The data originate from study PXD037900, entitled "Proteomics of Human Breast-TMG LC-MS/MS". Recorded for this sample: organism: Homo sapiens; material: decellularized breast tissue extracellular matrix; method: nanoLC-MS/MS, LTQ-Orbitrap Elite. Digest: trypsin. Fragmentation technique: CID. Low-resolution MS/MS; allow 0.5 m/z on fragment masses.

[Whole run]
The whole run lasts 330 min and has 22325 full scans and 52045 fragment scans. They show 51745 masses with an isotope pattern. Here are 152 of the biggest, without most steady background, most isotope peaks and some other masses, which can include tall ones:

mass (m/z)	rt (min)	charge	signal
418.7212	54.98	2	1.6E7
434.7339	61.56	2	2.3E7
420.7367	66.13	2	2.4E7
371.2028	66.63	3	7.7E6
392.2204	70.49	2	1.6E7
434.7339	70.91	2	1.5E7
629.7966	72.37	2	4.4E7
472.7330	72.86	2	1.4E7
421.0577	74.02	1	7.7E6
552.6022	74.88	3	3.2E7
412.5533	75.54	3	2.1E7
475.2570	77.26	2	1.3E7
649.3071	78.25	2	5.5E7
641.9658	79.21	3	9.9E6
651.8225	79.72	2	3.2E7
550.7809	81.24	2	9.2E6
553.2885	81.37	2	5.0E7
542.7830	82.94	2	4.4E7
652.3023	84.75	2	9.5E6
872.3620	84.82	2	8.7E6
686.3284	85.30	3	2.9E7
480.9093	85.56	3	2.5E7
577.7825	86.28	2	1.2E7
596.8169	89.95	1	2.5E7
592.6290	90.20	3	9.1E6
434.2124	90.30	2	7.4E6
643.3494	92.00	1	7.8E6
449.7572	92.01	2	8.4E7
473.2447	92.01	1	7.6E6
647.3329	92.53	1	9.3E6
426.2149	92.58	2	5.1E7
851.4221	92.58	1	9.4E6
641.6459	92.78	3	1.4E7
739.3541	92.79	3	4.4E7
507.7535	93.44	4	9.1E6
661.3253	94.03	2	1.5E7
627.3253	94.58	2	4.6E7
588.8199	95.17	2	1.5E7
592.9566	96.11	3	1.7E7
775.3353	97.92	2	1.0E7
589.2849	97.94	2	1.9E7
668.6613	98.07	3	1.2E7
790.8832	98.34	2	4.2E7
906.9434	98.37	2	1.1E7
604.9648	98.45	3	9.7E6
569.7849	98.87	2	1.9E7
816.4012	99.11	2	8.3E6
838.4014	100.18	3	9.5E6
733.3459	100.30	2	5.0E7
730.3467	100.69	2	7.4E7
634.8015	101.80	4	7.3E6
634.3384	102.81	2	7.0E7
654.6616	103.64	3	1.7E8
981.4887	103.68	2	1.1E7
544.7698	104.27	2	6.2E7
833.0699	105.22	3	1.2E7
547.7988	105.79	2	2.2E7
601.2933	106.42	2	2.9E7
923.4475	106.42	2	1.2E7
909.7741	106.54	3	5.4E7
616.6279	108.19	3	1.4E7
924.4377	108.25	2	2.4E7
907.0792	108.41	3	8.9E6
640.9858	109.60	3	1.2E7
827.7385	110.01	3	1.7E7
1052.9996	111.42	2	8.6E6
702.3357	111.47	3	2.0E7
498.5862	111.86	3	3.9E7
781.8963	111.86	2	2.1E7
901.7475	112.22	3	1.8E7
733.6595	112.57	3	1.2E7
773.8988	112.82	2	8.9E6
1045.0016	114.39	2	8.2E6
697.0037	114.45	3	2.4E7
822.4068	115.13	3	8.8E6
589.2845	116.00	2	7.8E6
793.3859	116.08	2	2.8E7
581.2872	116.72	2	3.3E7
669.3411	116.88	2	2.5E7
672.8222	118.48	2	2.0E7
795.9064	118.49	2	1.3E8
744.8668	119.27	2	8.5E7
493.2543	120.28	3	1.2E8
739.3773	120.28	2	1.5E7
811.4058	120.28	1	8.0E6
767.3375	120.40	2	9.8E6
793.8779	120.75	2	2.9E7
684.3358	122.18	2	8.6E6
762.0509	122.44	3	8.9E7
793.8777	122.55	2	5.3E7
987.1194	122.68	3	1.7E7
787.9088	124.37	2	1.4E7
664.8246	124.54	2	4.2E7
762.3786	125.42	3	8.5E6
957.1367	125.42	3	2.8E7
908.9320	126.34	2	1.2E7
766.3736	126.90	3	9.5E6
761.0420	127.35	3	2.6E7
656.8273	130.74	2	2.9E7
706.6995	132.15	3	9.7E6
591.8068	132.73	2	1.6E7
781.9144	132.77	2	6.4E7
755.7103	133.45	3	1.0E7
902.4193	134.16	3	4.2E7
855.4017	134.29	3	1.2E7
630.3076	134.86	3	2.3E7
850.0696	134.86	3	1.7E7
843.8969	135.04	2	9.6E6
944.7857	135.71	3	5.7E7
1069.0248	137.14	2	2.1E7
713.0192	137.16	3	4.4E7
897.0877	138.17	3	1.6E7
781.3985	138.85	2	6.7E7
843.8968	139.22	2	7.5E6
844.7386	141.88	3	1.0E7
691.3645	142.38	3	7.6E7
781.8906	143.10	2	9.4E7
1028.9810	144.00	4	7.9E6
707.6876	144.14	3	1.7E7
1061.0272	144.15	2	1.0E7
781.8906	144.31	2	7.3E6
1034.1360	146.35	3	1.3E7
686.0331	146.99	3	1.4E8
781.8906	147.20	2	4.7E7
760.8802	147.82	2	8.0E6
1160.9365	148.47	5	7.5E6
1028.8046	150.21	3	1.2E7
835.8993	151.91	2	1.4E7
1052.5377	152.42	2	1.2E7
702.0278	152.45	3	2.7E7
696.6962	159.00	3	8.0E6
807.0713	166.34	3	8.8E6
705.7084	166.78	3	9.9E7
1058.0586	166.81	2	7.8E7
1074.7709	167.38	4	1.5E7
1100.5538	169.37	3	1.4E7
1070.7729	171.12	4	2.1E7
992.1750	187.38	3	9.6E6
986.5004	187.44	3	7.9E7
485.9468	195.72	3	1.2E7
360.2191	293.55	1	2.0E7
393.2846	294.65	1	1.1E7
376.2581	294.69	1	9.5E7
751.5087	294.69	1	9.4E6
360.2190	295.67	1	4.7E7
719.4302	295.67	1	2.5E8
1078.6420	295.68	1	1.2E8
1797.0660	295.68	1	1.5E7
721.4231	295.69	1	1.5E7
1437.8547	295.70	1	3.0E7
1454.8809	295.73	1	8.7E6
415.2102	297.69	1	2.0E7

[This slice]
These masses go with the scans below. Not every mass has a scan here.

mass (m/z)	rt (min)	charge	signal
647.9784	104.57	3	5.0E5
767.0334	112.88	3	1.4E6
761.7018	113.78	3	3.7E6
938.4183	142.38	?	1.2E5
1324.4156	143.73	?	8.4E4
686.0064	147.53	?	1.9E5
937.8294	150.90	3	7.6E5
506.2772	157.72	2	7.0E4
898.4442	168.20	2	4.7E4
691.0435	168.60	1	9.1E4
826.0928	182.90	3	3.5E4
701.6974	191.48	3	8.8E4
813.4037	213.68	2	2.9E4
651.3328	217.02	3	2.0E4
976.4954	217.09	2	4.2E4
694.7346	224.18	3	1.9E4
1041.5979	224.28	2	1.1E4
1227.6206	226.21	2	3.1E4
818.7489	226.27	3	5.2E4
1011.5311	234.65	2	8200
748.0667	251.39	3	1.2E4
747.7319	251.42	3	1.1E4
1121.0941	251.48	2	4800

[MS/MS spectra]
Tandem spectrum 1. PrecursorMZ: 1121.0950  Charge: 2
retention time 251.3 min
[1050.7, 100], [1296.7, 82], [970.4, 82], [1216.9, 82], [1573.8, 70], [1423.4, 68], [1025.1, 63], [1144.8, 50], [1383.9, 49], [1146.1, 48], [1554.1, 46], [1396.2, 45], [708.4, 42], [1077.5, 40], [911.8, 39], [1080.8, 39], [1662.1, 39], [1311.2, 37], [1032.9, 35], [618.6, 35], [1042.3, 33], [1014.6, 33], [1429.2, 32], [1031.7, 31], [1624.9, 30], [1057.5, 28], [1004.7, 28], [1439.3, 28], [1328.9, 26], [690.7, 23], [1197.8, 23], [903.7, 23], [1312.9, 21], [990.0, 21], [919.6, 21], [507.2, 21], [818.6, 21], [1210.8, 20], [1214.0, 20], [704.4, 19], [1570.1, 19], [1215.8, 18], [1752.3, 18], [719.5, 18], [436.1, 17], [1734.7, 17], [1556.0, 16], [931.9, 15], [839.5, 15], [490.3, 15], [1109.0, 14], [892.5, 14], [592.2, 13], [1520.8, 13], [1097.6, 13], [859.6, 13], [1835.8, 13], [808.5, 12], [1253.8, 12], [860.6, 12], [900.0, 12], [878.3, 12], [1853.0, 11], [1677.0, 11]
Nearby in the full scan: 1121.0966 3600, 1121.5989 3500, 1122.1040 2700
Best hit: ASYGSSNFVIAITQLAQTTLR (prob. 99%)
Peak assignments: 1144.8 = y10, 618.6 = y5, 1042.3 = y19²⁺, 1031.7 = y9, 1328.9 = y12, 1197.8 = y11-H2O, 1210.8 = b12, 1215.8 = y11, 490.3 = y4, 1097.6 = b11, 1853.0 = b18

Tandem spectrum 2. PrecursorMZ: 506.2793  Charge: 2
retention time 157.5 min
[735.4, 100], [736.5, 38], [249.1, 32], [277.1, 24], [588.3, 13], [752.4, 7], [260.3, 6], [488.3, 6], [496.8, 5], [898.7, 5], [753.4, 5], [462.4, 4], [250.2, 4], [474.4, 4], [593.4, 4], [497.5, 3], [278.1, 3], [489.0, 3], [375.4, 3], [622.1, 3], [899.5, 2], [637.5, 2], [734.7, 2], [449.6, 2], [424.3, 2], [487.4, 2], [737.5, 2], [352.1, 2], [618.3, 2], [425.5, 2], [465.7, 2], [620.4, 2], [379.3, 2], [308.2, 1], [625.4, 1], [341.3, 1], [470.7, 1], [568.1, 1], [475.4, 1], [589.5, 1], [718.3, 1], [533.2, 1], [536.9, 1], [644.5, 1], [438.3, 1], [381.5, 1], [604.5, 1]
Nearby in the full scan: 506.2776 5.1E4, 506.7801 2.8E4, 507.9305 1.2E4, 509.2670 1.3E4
Best hit: LYFNVDLK (prob. 99%)
Peak assignments: 735.4 = y6, 736.5 = y6 M+1, 249.1 = a2, 277.1 = b2, 588.3 = y5, 752.4 = b6, 260.3 = y2, 898.7 = y7, 474.4 = y4, 497.5 = precursor-H2O²⁺, 375.4 = y3, 637.5 = b5, 424.3 = b3, 475.4 = y4 M+1, 589.5 = y5 M+1

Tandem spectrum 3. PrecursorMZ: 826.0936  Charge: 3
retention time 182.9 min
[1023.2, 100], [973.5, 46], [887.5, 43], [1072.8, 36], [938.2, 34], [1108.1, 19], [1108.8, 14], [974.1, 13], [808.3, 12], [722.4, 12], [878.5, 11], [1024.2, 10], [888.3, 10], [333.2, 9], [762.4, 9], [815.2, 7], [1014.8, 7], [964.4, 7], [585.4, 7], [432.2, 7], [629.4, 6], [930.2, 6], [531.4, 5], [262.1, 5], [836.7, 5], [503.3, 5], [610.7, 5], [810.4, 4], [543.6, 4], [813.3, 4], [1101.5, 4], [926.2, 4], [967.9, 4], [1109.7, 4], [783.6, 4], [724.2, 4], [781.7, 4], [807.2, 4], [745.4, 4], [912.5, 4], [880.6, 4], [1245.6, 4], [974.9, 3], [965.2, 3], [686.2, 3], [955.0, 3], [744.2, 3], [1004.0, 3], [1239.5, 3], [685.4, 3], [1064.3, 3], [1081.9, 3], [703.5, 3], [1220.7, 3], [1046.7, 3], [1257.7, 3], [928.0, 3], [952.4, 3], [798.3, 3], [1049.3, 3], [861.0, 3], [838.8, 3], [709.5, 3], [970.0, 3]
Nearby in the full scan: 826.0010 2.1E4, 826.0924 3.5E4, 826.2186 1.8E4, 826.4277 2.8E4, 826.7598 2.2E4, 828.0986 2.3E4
Best hit: NFAVVATPGFSKPDPLLPADYEK (prob. 99%)
Peak assignments: 1023.2 = y19²⁺, 973.5 = y18²⁺, 887.5 = y16²⁺, 1072.8 = y20²⁺, 938.2 = y17²⁺, 1108.1 = y21²⁺, 722.4 = y6, 333.2 = b3, 432.2 = b4, 629.4 = y11²⁺, 531.4 = b5, 262.1 = b2, 810.4 = y14²⁺, 703.5 = b7, 1257.7 = y11

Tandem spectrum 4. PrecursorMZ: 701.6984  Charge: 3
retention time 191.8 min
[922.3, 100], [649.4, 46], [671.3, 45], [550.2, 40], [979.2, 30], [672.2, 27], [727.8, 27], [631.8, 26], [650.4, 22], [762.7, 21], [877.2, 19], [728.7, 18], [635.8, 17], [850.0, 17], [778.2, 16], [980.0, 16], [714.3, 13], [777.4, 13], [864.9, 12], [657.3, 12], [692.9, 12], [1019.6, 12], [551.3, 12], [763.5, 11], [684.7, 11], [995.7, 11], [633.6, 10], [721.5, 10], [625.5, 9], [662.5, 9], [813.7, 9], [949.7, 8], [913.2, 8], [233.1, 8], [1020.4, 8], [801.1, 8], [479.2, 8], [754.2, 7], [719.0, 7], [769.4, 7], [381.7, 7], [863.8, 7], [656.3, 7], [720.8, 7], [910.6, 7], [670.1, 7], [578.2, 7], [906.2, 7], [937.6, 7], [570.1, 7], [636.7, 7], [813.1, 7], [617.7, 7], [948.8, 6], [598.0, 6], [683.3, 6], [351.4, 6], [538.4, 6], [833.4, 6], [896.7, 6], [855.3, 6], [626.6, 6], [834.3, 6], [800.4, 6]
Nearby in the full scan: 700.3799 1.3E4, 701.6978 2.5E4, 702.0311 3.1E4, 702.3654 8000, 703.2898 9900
Best hit: LFGSVTNHDIADALVAQGFK (prob. 99%)
Peak assignments: 922.3 = y18²⁺, 649.4 = y6, 671.3 = b13²⁺, 550.2 = y5, 979.2 = b19²⁺, 727.8 = b14²⁺, 650.4 = y6 M+1, 762.7 = y7, 877.2 = b17²⁺, 635.8 = b12²⁺, 850.0 = y16²⁺, 777.4 = b15²⁺, 692.9 = y13²⁺, 1019.6 = y10, 551.3 = y5 M+1, 995.7 = y19²⁺, 662.5 = b13-H2O²⁺, 913.2 = y18-H2O²⁺, 233.1 = a2, 479.2 = y4, 813.1 = b16²⁺, 351.4 = y3, 833.4 = y8, 800.4 = y15²⁺

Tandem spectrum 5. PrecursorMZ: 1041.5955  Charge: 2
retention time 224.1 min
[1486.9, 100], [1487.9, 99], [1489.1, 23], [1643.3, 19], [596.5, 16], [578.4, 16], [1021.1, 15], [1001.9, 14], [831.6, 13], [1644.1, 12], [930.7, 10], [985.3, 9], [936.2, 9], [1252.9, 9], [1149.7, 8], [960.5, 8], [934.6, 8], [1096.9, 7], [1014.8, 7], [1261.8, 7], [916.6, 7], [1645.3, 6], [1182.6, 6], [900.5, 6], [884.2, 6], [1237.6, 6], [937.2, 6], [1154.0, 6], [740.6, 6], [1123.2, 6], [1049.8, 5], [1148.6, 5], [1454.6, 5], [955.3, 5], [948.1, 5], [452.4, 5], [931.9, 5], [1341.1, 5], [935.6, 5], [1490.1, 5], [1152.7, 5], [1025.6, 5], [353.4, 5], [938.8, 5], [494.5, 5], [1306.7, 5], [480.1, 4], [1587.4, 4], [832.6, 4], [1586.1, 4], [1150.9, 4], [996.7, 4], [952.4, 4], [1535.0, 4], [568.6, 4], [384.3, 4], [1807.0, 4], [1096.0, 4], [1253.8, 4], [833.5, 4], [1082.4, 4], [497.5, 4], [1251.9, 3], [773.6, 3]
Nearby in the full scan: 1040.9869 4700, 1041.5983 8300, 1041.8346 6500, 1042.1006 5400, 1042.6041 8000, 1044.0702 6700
Best hit: IVAGVGVPQIFAVSNVAEALK (prob. 99%)
Peak assignments: 1486.9 = y14, 1487.9 = y14 M+1, 1643.3 = y16, 596.5 = b7, 578.4 = b7-H2O, 1001.9 = y10, 831.6 = y8, 930.7 = y9, 985.3 = y20²⁺, 934.6 = b10, 1261.8 = y12, 916.6 = b10-H2O, 1148.6 = y11, 1152.7 = b12, 832.6 = y8 M+1, 1586.1 = y15, 1535.0 = b16-NH3, 568.6 = a7, 497.5 = b6, 1251.9 = b13

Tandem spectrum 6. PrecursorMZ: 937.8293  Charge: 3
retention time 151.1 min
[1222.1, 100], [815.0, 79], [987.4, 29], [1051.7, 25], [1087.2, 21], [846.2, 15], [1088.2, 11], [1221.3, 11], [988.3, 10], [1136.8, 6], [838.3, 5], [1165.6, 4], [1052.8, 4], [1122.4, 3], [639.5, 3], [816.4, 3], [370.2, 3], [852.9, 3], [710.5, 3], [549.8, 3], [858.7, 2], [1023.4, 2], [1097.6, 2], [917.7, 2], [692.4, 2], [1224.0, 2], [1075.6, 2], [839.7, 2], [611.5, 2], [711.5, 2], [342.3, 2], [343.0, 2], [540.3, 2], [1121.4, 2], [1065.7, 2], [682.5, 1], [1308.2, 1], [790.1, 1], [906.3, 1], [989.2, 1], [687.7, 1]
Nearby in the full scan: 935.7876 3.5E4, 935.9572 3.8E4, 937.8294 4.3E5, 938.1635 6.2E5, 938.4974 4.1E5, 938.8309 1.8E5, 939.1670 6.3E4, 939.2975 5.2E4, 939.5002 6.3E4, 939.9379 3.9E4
Best hit: GAAGLP(ox)GVAGAP(ox)GLP(ox)GPRGIP(ox)GPVGAAGATGAR (prob. 30%)
Peak assignments: 1222.1 = y28²⁺, 815.0 = y28³⁺, 987.4 = y22²⁺, 1051.7 = y24²⁺, 1087.2 = y25²⁺, 846.2 = y19²⁺, 1136.8 = y26²⁺, 838.3 = b11, 1165.6 = y27²⁺, 639.5 = b8, 370.2 = b5, 852.9 = y29³⁺, 710.5 = b9, 1023.4 = y23²⁺, 711.5 = b9 M+1

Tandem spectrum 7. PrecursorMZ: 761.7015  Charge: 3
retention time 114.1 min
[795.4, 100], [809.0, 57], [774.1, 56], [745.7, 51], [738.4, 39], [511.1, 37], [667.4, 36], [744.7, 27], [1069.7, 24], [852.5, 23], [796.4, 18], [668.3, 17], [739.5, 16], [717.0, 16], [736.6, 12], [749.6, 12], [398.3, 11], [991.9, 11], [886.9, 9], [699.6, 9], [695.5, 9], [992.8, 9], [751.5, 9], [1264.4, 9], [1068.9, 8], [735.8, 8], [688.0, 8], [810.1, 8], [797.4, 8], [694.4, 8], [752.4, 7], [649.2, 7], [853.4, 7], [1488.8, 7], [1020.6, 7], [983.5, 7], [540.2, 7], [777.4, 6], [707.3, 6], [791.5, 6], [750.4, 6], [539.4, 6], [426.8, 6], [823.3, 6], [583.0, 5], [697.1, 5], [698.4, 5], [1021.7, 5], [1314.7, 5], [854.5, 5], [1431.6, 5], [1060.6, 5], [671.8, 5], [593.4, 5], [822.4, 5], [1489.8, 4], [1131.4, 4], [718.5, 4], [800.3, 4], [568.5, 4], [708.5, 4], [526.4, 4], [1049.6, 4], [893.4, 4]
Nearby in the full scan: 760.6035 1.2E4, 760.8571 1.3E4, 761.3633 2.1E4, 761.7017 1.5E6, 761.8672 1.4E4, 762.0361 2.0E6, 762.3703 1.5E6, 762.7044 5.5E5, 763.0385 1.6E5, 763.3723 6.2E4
Best hit: GEGGPP(ox)GVAGPP(ox)GGSGPAGPP(ox)GPQGVK (prob. 50%) or GEGGP(ox)PGVAGPP(ox)GGSGPAGPP(ox)GPQGVK (prob. 10%) or GEGGPP(ox)GVAGP(ox)PGGSGPAGPP(ox)GPQGVK (prob. 5%)
The site of the modification is ambiguous.
Peak assignments, assuming the first: 795.4 = b10 or y8, 809.0 = y19²⁺, 738.4 = b9, 511.1 = y11²⁺ or b6, 667.4 = b8, 744.7 = y17²⁺ or b19²⁺, 852.5 = y9, 668.3 = b8 M+1, 739.5 = b9 M+1, 398.3 = b5 or y8²⁺, 991.9 = y23²⁺, 886.9 = y21²⁺, 1068.9 = b26²⁺, 853.4 = y9 M+1, 540.2 = a7, 539.4 = y12²⁺, 426.8 = y9²⁺, 583.0 = y13²⁺, 1431.6 = b18

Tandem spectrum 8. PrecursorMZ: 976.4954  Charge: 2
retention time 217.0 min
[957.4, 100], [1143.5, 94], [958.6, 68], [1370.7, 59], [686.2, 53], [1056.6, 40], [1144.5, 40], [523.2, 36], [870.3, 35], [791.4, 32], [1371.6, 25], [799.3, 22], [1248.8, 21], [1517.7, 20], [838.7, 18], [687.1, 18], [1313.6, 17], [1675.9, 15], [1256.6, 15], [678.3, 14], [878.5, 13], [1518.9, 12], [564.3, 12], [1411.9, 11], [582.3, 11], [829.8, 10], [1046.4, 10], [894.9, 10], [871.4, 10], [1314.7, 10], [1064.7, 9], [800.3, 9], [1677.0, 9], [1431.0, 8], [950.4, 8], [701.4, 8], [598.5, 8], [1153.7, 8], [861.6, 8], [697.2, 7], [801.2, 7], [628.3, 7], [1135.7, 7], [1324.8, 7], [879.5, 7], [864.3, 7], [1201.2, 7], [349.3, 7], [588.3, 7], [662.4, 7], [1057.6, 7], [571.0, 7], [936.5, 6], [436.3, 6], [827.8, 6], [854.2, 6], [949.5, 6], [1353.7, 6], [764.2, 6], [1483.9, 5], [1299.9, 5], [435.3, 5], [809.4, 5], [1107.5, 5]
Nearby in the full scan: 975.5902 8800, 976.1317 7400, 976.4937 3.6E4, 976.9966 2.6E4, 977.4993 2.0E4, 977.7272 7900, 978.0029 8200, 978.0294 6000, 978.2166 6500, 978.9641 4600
Best hit: YIGTFGGLSVSALYSFNR (prob. 99%)
Peak assignments: 957.4 = y8, 1143.5 = y10, 1370.7 = y13, 686.2 = y5, 1056.6 = y9, 1144.5 = y10 M+1, 523.2 = y4, 870.3 = y7, 791.4 = b8-H2O, 1371.6 = y13 M+1, 799.3 = y6, 1517.7 = y14, 838.7 = y16²⁺, 687.1 = y5 M+1, 1313.6 = y12, 1675.9 = y16, 1256.6 = y11, 678.3 = b7-H2O, 878.5 = b9-H2O, 1518.9 = y14 M+1, 564.3 = b5-H2O, 582.3 = b5, 894.9 = y17²⁺, 871.4 = y7 M+1, 1314.7 = y12 M+1, 800.3 = y6 M+1, 1677.0 = y16 M+1, 1153.7 = b12, 1135.7 = b12-H2O, 879.5 = b9-H2O M+1, 1057.6 = y9 M+1, 436.3 = y3, 1353.7 = y13-NH3, 435.3 = b4, 809.4 = b8

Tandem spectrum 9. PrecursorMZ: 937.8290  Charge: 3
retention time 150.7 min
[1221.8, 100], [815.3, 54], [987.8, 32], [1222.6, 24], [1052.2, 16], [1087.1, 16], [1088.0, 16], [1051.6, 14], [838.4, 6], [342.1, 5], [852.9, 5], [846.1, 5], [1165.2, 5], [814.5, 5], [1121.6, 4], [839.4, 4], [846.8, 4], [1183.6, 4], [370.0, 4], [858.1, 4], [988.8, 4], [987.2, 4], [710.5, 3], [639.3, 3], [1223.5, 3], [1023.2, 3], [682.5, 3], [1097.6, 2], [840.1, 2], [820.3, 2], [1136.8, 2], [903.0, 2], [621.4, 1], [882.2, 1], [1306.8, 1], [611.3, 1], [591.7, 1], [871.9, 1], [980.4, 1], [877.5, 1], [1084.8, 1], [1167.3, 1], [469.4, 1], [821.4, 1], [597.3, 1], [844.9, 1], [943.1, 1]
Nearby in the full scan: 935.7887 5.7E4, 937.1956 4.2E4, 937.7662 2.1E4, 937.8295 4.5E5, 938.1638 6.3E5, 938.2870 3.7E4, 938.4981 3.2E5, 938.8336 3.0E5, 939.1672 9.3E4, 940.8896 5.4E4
Best hit: GAAGLP(ox)GVAGAP(ox)GLP(ox)GPRGIP(ox)GPVGAAGATGAR (prob. 35%)
Peak assignments: 1221.8 = y28²⁺, 987.8 = y22²⁺, 1087.1 = y25²⁺, 1051.6 = y24²⁺, 838.4 = b11, 846.1 = y19²⁺, 1165.2 = y27²⁺, 1121.6 = b14, 858.1 = b20²⁺, 710.5 = b9, 639.3 = b8, 1023.2 = y23²⁺, 1097.6 = y13

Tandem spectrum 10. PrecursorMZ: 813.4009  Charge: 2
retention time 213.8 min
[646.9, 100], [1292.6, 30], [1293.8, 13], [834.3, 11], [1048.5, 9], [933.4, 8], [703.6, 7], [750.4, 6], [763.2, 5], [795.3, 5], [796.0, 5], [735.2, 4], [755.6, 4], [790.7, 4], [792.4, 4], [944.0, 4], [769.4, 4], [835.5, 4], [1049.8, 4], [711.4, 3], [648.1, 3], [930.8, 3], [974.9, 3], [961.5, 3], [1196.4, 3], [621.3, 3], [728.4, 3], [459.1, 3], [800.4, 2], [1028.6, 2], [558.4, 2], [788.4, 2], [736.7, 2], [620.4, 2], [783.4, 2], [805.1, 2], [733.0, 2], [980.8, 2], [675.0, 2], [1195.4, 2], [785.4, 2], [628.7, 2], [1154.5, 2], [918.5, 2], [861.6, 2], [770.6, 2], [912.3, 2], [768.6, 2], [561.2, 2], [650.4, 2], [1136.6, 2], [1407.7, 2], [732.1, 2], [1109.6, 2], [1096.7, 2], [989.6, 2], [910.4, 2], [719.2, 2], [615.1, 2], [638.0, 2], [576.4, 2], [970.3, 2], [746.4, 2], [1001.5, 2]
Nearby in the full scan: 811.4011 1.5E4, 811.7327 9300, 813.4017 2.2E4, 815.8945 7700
Best hit: YGIPFDVVDDLTGSK (prob. 99%)
Peak assignments: 646.9 = y12²⁺, 1292.6 = y12, 834.3 = y8, 1048.5 = y10, 933.4 = y9, 735.2 = y7, 792.4 = b7, 835.5 = y8 M+1

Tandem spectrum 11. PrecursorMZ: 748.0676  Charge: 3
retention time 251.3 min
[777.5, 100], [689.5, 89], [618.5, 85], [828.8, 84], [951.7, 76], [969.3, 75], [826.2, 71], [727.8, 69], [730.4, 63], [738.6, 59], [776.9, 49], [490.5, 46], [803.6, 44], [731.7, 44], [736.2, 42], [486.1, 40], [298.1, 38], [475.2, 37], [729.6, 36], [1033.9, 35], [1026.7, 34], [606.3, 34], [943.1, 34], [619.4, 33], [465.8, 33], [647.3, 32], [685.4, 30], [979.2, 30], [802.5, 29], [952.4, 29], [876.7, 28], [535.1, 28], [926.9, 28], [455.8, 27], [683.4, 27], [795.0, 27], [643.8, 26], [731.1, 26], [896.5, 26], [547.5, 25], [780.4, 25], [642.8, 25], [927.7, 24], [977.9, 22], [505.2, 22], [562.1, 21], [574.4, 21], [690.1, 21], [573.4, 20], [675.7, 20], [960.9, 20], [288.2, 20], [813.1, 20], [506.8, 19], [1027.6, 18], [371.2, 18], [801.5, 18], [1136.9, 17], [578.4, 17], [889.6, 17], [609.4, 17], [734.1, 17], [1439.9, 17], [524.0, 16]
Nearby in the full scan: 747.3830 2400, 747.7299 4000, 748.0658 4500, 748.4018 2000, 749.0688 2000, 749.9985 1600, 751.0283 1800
Best hit: ASYGSSNFVIAITQLAQTTLR at M+1 (prob. 90%)
Peak assignments: 689.5 = y6, 618.5 = y5, 776.9 = b15²⁺, 490.5 = y4, 803.6 = b16-H2O²⁺, 1026.7 = b10, 606.3 = b12²⁺, 619.4 = y5 M+1, 802.5 = y7, 876.7 = b17²⁺, 896.5 = b9-NH3, 977.9 = b19²⁺, 960.9 = y18²⁺, 288.2 = y2, 1027.6 = b10 M+1, 1439.9 = b14

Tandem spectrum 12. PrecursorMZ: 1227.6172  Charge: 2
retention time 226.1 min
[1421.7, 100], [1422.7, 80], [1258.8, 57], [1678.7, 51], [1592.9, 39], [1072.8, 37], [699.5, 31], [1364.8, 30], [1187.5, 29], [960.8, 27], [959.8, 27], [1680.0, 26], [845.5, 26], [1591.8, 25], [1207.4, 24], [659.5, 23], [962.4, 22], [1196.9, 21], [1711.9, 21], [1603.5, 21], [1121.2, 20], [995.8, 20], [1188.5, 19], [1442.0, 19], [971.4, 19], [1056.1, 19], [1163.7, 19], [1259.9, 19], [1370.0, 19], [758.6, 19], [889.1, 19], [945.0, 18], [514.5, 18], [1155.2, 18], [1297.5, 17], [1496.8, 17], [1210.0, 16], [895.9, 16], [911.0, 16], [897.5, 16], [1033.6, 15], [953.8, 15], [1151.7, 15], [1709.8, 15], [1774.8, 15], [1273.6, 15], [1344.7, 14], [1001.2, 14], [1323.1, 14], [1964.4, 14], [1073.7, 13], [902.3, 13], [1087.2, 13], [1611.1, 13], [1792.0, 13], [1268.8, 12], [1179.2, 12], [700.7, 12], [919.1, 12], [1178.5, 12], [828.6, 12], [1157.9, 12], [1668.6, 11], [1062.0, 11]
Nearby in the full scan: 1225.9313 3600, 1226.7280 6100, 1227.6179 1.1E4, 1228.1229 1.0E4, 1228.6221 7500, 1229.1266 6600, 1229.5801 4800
Best hit: IGYITDLSGLYADIDGQGGVEAVK (prob. 90%)
Peak assignments: 1421.7 = y14, 1422.7 = y14 M+1, 1258.8 = y13, 1678.7 = y17, 1592.9 = b15-H2O, 1072.8 = y11, 1364.8 = b13-H2O, 1187.5 = y12, 959.8 = y10, 845.5 = b8-H2O, 1591.8 = y16, 659.5 = y7, 1196.9 = b11, 1188.5 = y12 M+1, 1259.9 = y13 M+1, 758.6 = b7-H2O, 1033.6 = b10, 1073.7 = y11 M+1, 1792.0 = y18

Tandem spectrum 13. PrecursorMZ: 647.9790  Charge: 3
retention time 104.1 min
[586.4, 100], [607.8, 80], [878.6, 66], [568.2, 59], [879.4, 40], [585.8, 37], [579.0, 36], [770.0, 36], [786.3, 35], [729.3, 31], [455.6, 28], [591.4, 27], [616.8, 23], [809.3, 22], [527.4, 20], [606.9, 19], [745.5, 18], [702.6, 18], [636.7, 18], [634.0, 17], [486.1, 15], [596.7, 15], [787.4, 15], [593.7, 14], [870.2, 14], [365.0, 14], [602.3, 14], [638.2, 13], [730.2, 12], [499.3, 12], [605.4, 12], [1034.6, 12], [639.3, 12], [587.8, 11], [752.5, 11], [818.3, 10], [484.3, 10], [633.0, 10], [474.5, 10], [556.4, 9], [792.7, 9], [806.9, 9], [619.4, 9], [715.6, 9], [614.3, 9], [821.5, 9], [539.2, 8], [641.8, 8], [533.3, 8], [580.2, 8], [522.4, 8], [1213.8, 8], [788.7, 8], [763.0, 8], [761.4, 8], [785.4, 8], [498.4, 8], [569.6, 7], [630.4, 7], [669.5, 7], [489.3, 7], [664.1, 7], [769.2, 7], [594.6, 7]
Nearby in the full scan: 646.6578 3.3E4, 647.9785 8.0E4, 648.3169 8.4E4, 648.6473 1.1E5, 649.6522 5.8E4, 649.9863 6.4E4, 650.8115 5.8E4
Best hit: GEP(ox)GPHGIQGPIGPP(ox)GEEGK (prob. 65%) or GEP(ox)GPHGIQGPIGP(ox)PGEEGK (prob. 5%)
The site of the modification is ambiguous.
Peak assignments, assuming the first: 607.8 = b13²⁺, 878.6 = y18²⁺, 579.0 = b12²⁺, 786.3 = y8, 729.3 = y7, 591.4 = y12²⁺, 527.4 = y11²⁺, 787.4 = y8 M+1, 870.2 = b18²⁺ or y18-NH3²⁺, 730.2 = y7 M+1, 614.3 = y6-H2O, 522.4 = b11²⁺, 1213.8 = b13, 761.4 = b8, 630.4 = b7-H2O, 769.2 = y8-NH3

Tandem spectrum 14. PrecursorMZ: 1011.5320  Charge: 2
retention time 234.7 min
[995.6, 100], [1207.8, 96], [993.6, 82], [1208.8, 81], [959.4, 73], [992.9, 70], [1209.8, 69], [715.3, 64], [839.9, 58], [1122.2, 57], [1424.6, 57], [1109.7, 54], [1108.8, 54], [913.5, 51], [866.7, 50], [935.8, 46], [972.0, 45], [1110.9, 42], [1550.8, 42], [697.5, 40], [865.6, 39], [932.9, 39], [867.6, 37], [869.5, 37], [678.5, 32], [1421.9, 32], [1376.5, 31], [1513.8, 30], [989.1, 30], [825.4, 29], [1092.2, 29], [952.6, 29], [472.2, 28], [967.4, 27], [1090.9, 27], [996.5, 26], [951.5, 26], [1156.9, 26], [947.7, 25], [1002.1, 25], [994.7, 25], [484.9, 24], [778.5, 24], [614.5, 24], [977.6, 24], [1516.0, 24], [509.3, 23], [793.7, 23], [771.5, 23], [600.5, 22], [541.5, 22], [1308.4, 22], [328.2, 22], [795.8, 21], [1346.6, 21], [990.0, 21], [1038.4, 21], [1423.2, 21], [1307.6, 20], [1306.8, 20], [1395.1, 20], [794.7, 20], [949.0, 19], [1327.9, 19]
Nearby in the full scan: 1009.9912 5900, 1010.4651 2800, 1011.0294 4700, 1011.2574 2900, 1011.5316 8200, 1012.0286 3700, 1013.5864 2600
Best hit: WGEVGADVVIESTGIFLTK at M+1 (prob. 99%)
Peak assignments: 995.6 = y9, 1207.8 = y11, 1208.8 = y11 M+1, 715.3 = b7, 1108.8 = y10, 913.5 = b9, 866.7 = y8, 678.5 = y6, 1421.9 = y13, 1513.8 = b15, 825.4 = y16²⁺, 472.2 = b4, 996.5 = y9 M+1, 1002.1 = precursor-H2O²⁺, 977.6 = y9-H2O, 600.5 = b6, 1306.8 = y12

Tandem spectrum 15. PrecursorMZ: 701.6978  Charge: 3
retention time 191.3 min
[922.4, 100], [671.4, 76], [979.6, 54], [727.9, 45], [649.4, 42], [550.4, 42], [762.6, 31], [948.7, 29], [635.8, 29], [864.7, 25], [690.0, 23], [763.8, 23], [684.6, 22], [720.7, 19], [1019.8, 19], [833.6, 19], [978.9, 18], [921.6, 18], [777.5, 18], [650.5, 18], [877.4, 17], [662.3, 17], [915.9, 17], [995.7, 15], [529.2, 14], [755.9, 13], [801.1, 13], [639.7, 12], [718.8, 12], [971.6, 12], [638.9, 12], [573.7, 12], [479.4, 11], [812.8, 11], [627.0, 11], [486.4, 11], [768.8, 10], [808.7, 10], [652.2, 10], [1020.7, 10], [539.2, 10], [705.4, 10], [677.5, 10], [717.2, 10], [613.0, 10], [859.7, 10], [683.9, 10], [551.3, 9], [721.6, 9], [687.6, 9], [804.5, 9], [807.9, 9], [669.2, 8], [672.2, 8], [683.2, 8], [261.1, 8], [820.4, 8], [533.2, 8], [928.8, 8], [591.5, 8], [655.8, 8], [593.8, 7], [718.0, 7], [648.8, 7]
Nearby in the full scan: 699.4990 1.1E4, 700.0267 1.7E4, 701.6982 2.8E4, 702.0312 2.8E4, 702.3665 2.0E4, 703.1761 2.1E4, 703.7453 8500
The same precursor as scan 4 and at about the same time. The peaks in common include scan 4's y4, y5, y6, y7, y8, y10, y18²⁺ and y19²⁺.
Best hit: LFGSVTNHDIADALVAQGFK (prob. 99%)
Peak assignments: 922.4 = y18²⁺, 671.4 = b13²⁺, 727.9 = b14²⁺, 649.4 = y6, 550.4 = y5, 762.6 = y7, 948.7 = y9, 1019.8 = y10, 833.6 = y8, 777.5 = b15²⁺, 650.5 = y6 M+1, 877.4 = b17²⁺, 995.7 = y19²⁺, 971.6 = b9, 479.4 = y4, 486.4 = b5-H2O or b9²⁺, 1020.7 = y10 M+1, 551.3 = y5 M+1, 261.1 = b2

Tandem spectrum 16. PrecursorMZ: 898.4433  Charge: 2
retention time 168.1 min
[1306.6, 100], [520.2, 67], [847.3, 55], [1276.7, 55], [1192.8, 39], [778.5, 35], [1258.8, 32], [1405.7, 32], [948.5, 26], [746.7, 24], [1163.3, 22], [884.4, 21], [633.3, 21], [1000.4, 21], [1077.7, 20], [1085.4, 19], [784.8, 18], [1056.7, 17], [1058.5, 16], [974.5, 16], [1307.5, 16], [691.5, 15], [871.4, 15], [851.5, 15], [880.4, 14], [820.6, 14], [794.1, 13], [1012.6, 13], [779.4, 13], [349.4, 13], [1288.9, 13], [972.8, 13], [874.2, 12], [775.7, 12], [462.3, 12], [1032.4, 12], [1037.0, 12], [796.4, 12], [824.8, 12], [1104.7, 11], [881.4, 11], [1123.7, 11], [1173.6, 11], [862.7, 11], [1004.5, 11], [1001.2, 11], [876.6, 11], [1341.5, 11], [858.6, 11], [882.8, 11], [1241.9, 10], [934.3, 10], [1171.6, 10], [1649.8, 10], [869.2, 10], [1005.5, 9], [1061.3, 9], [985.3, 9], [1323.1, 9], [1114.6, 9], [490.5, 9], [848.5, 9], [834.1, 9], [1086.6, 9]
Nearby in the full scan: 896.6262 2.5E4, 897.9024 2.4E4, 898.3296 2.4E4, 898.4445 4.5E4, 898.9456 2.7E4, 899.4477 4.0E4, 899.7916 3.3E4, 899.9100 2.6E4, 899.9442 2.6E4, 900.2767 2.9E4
Best hit: GVAYVNDETTLIGNMAK (prob. 99%)
Peak assignments: 1306.6 = y12, 520.2 = y5, 847.3 = y8, 1276.7 = b12, 1192.8 = y11, 1405.7 = y13, 948.5 = y9, 746.7 = y7, 633.3 = y6, 1077.7 = y10, 784.8 = y14²⁺, 1307.5 = y12 M+1, 691.5 = a7, 820.6 = y15²⁺, 349.4 = y3, 462.3 = a5, 1032.4 = b10-H2O, 1649.8 = b16, 490.5 = b5

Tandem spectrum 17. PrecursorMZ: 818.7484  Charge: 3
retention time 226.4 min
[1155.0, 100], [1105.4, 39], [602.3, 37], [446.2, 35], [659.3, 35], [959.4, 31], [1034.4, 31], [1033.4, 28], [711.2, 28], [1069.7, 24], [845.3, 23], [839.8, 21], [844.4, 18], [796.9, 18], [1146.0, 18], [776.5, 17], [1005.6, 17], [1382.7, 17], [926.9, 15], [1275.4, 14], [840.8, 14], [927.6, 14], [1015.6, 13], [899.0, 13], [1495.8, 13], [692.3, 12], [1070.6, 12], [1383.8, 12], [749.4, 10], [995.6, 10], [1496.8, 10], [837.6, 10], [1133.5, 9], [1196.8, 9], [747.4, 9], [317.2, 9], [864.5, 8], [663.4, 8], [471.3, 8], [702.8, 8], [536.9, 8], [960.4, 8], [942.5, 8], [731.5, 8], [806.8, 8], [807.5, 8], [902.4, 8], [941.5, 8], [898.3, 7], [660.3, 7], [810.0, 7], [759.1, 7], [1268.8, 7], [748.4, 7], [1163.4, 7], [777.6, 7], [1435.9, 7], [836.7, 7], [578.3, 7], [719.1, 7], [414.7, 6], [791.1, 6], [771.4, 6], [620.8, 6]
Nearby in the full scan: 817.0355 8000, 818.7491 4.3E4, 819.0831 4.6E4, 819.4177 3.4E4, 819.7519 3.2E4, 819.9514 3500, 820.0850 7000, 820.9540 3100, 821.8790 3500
The same neutral mass as scan 12, at another charge and at about the same time. Recurring here: scan 12's b10, b11, y7 and y10.
Best hit: IGYITDLSGLYADIDGQGGVEAVK (prob. 99%)
Peak assignments: 1155.0 = b23²⁺, 1105.4 = b22²⁺, 602.3 = y6, 446.2 = y4, 659.3 = y7, 959.4 = y10, 1033.4 = b10, 711.2 = y14²⁺, 1069.7 = b21²⁺, 845.3 = b8-H2O, 839.8 = y17²⁺, 844.4 = y9, 796.9 = y16²⁺ or b15-H2O²⁺, 776.5 = b7, 1382.7 = b13, 926.9 = b18²⁺, 1015.6 = b10-H2O, 1495.8 = b14, 692.3 = b13²⁺, 1383.8 = b13 M+1, 995.6 = y20-H2O²⁺, 1496.8 = b14 M+1, 1133.5 = y22-H2O²⁺, 1196.8 = b11, 317.2 = y3, 663.4 = b6, 536.9 = y11²⁺, 960.4 = y10 M+1, 942.5 = y10-NH3, 902.4 = b9-H2O, 941.5 = y10-H2O, 898.3 = b17²⁺, 660.3 = y7 M+1, 777.6 = b7 M+1, 620.8 = y13-H2O²⁺

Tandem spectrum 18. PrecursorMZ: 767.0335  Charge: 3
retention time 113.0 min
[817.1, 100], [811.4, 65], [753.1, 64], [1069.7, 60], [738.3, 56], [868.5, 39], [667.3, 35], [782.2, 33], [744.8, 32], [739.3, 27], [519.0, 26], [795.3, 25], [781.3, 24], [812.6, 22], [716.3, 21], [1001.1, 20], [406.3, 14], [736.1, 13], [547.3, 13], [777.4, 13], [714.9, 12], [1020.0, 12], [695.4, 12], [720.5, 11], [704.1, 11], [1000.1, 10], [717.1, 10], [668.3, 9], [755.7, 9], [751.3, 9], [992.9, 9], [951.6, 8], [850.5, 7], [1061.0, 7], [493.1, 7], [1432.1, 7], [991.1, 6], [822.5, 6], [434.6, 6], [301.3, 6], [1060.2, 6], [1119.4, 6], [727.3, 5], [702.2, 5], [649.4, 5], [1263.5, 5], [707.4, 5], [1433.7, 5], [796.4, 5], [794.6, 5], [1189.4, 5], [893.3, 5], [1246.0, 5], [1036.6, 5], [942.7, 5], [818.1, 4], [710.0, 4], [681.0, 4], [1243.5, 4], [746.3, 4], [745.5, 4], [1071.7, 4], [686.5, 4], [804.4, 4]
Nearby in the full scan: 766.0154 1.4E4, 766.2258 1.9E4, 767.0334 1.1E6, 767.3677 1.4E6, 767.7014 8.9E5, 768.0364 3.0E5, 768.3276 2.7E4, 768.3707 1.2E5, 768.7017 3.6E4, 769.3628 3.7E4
Best hit: GEGGPP(ox)GVAGPP(ox)GGSGPAGP(ox)P(ox)GPQGVK (prob. 20%) or GEGGPP(ox)GVAGPP(ox)GGSGPAGPP(ox)GP(ox)QGVK (prob. 20%)
The site of the modification is ambiguous.
Peak assignments, assuming the first: 817.1 = y19²⁺, 811.4 = y8, 753.1 = y17²⁺, 738.3 = b9, 868.5 = y9, 667.3 = b8, 744.8 = b19²⁺, 739.3 = b9 M+1, 519.0 = y11²⁺, 795.3 = b10, 781.3 = y18²⁺, 716.3 = b18²⁺, 406.3 = y8²⁺, 736.1 = b19-H2O²⁺, 547.3 = y12²⁺, 777.4 = b10-H2O, 695.4 = y16-H2O²⁺, 704.1 = y16²⁺, 1000.1 = y23²⁺, 668.3 = b8 M+1, 951.6 = y22²⁺, 850.5 = y9-H2O, 493.1 = b6-H2O, 301.3 = b4, 1119.4 = b14, 1263.5 = b16, 707.4 = b18-H2O²⁺, 796.4 = b10 M+1, 1036.6 = y11, 681.0 = b17²⁺

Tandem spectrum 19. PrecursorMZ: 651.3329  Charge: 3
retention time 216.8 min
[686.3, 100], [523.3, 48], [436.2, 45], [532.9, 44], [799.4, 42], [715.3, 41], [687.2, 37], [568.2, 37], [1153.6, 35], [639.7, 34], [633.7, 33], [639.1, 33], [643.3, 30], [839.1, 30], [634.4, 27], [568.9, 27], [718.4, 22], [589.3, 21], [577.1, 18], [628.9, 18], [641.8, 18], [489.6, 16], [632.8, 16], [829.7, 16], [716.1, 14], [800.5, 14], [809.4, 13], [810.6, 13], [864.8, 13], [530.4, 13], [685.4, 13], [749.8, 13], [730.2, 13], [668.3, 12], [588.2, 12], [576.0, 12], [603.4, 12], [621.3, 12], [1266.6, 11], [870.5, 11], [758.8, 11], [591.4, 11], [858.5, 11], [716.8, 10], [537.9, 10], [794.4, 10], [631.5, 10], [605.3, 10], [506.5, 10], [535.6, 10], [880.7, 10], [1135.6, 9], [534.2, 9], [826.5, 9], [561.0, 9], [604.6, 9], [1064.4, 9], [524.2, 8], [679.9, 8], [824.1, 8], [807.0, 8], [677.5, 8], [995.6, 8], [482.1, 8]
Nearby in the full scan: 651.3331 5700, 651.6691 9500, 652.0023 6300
Same neutral mass as scan 8, at another charge and at about the same time. The peaks in common include that scan's b8, b12, y3, y4, y5, y6 and y7.
Best hit: YIGTFGGLSVSALYSFNR (prob. 99%)
Peak assignments: 686.3 = y5, 523.3 = y4, 436.2 = y3, 532.9 = b11-H2O²⁺, 799.4 = y6, 715.3 = b14²⁺, 687.2 = y5 M+1, 1153.6 = b12, 633.7 = b13²⁺, 628.9 = y11²⁺, 800.5 = y6 M+1, 809.4 = b8, 668.3 = y5-H2O or a7, 621.3 = b6-H2O, 1266.6 = b13, 870.5 = y7, 758.8 = b15²⁺, 1135.6 = b12-H2O, 524.2 = y4 M+1, 995.6 = b10

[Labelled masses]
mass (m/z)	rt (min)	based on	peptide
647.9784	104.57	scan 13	GEP(ox)GPHGIQGPIGPP(ox)GEEGK (uncertain)
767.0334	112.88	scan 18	GEGGPP(ox)GVAGPP(ox)GGSGPAGP(ox)P(ox)GPQGVK (only a guess)
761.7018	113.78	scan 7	GEGGPP(ox)GVAGPP(ox)GGSGPAGPP(ox)GPQGVK (uncertain)
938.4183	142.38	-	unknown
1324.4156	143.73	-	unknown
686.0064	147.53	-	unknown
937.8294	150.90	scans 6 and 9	GAAGLP(ox)GVAGAP(ox)GLP(ox)GPRGIP(ox)GPVGAAGATGAR (only a guess)
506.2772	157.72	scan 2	LYFNVDLK
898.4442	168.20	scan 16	GVAYVNDETTLIGNMAK
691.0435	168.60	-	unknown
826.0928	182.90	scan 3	NFAVVATPGFSKPDPLLPADYEK
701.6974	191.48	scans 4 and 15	LFGSVTNHDIADALVAQGFK
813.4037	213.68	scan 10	YGIPFDVVDDLTGSK
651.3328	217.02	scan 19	YIGTFGGLSVSALYSFNR
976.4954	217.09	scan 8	YIGTFGGLSVSALYSFNR
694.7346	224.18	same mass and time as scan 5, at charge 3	IVAGVGVPQIFAVSNVAEALK
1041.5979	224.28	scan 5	IVAGVGVPQIFAVSNVAEALK
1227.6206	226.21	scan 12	IGYITDLSGLYADIDGQGGVEAVK
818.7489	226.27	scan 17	IGYITDLSGLYADIDGQGGVEAVK
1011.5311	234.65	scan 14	WGEVGADVVIESTGIFLTK at M+1
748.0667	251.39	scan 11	ASYGSSNFVIAITQLAQTTLR at M+1
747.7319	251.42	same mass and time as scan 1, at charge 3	ASYGSSNFVIAITQLAQTTLR
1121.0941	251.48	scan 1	ASYGSSNFVIAITQLAQTTLR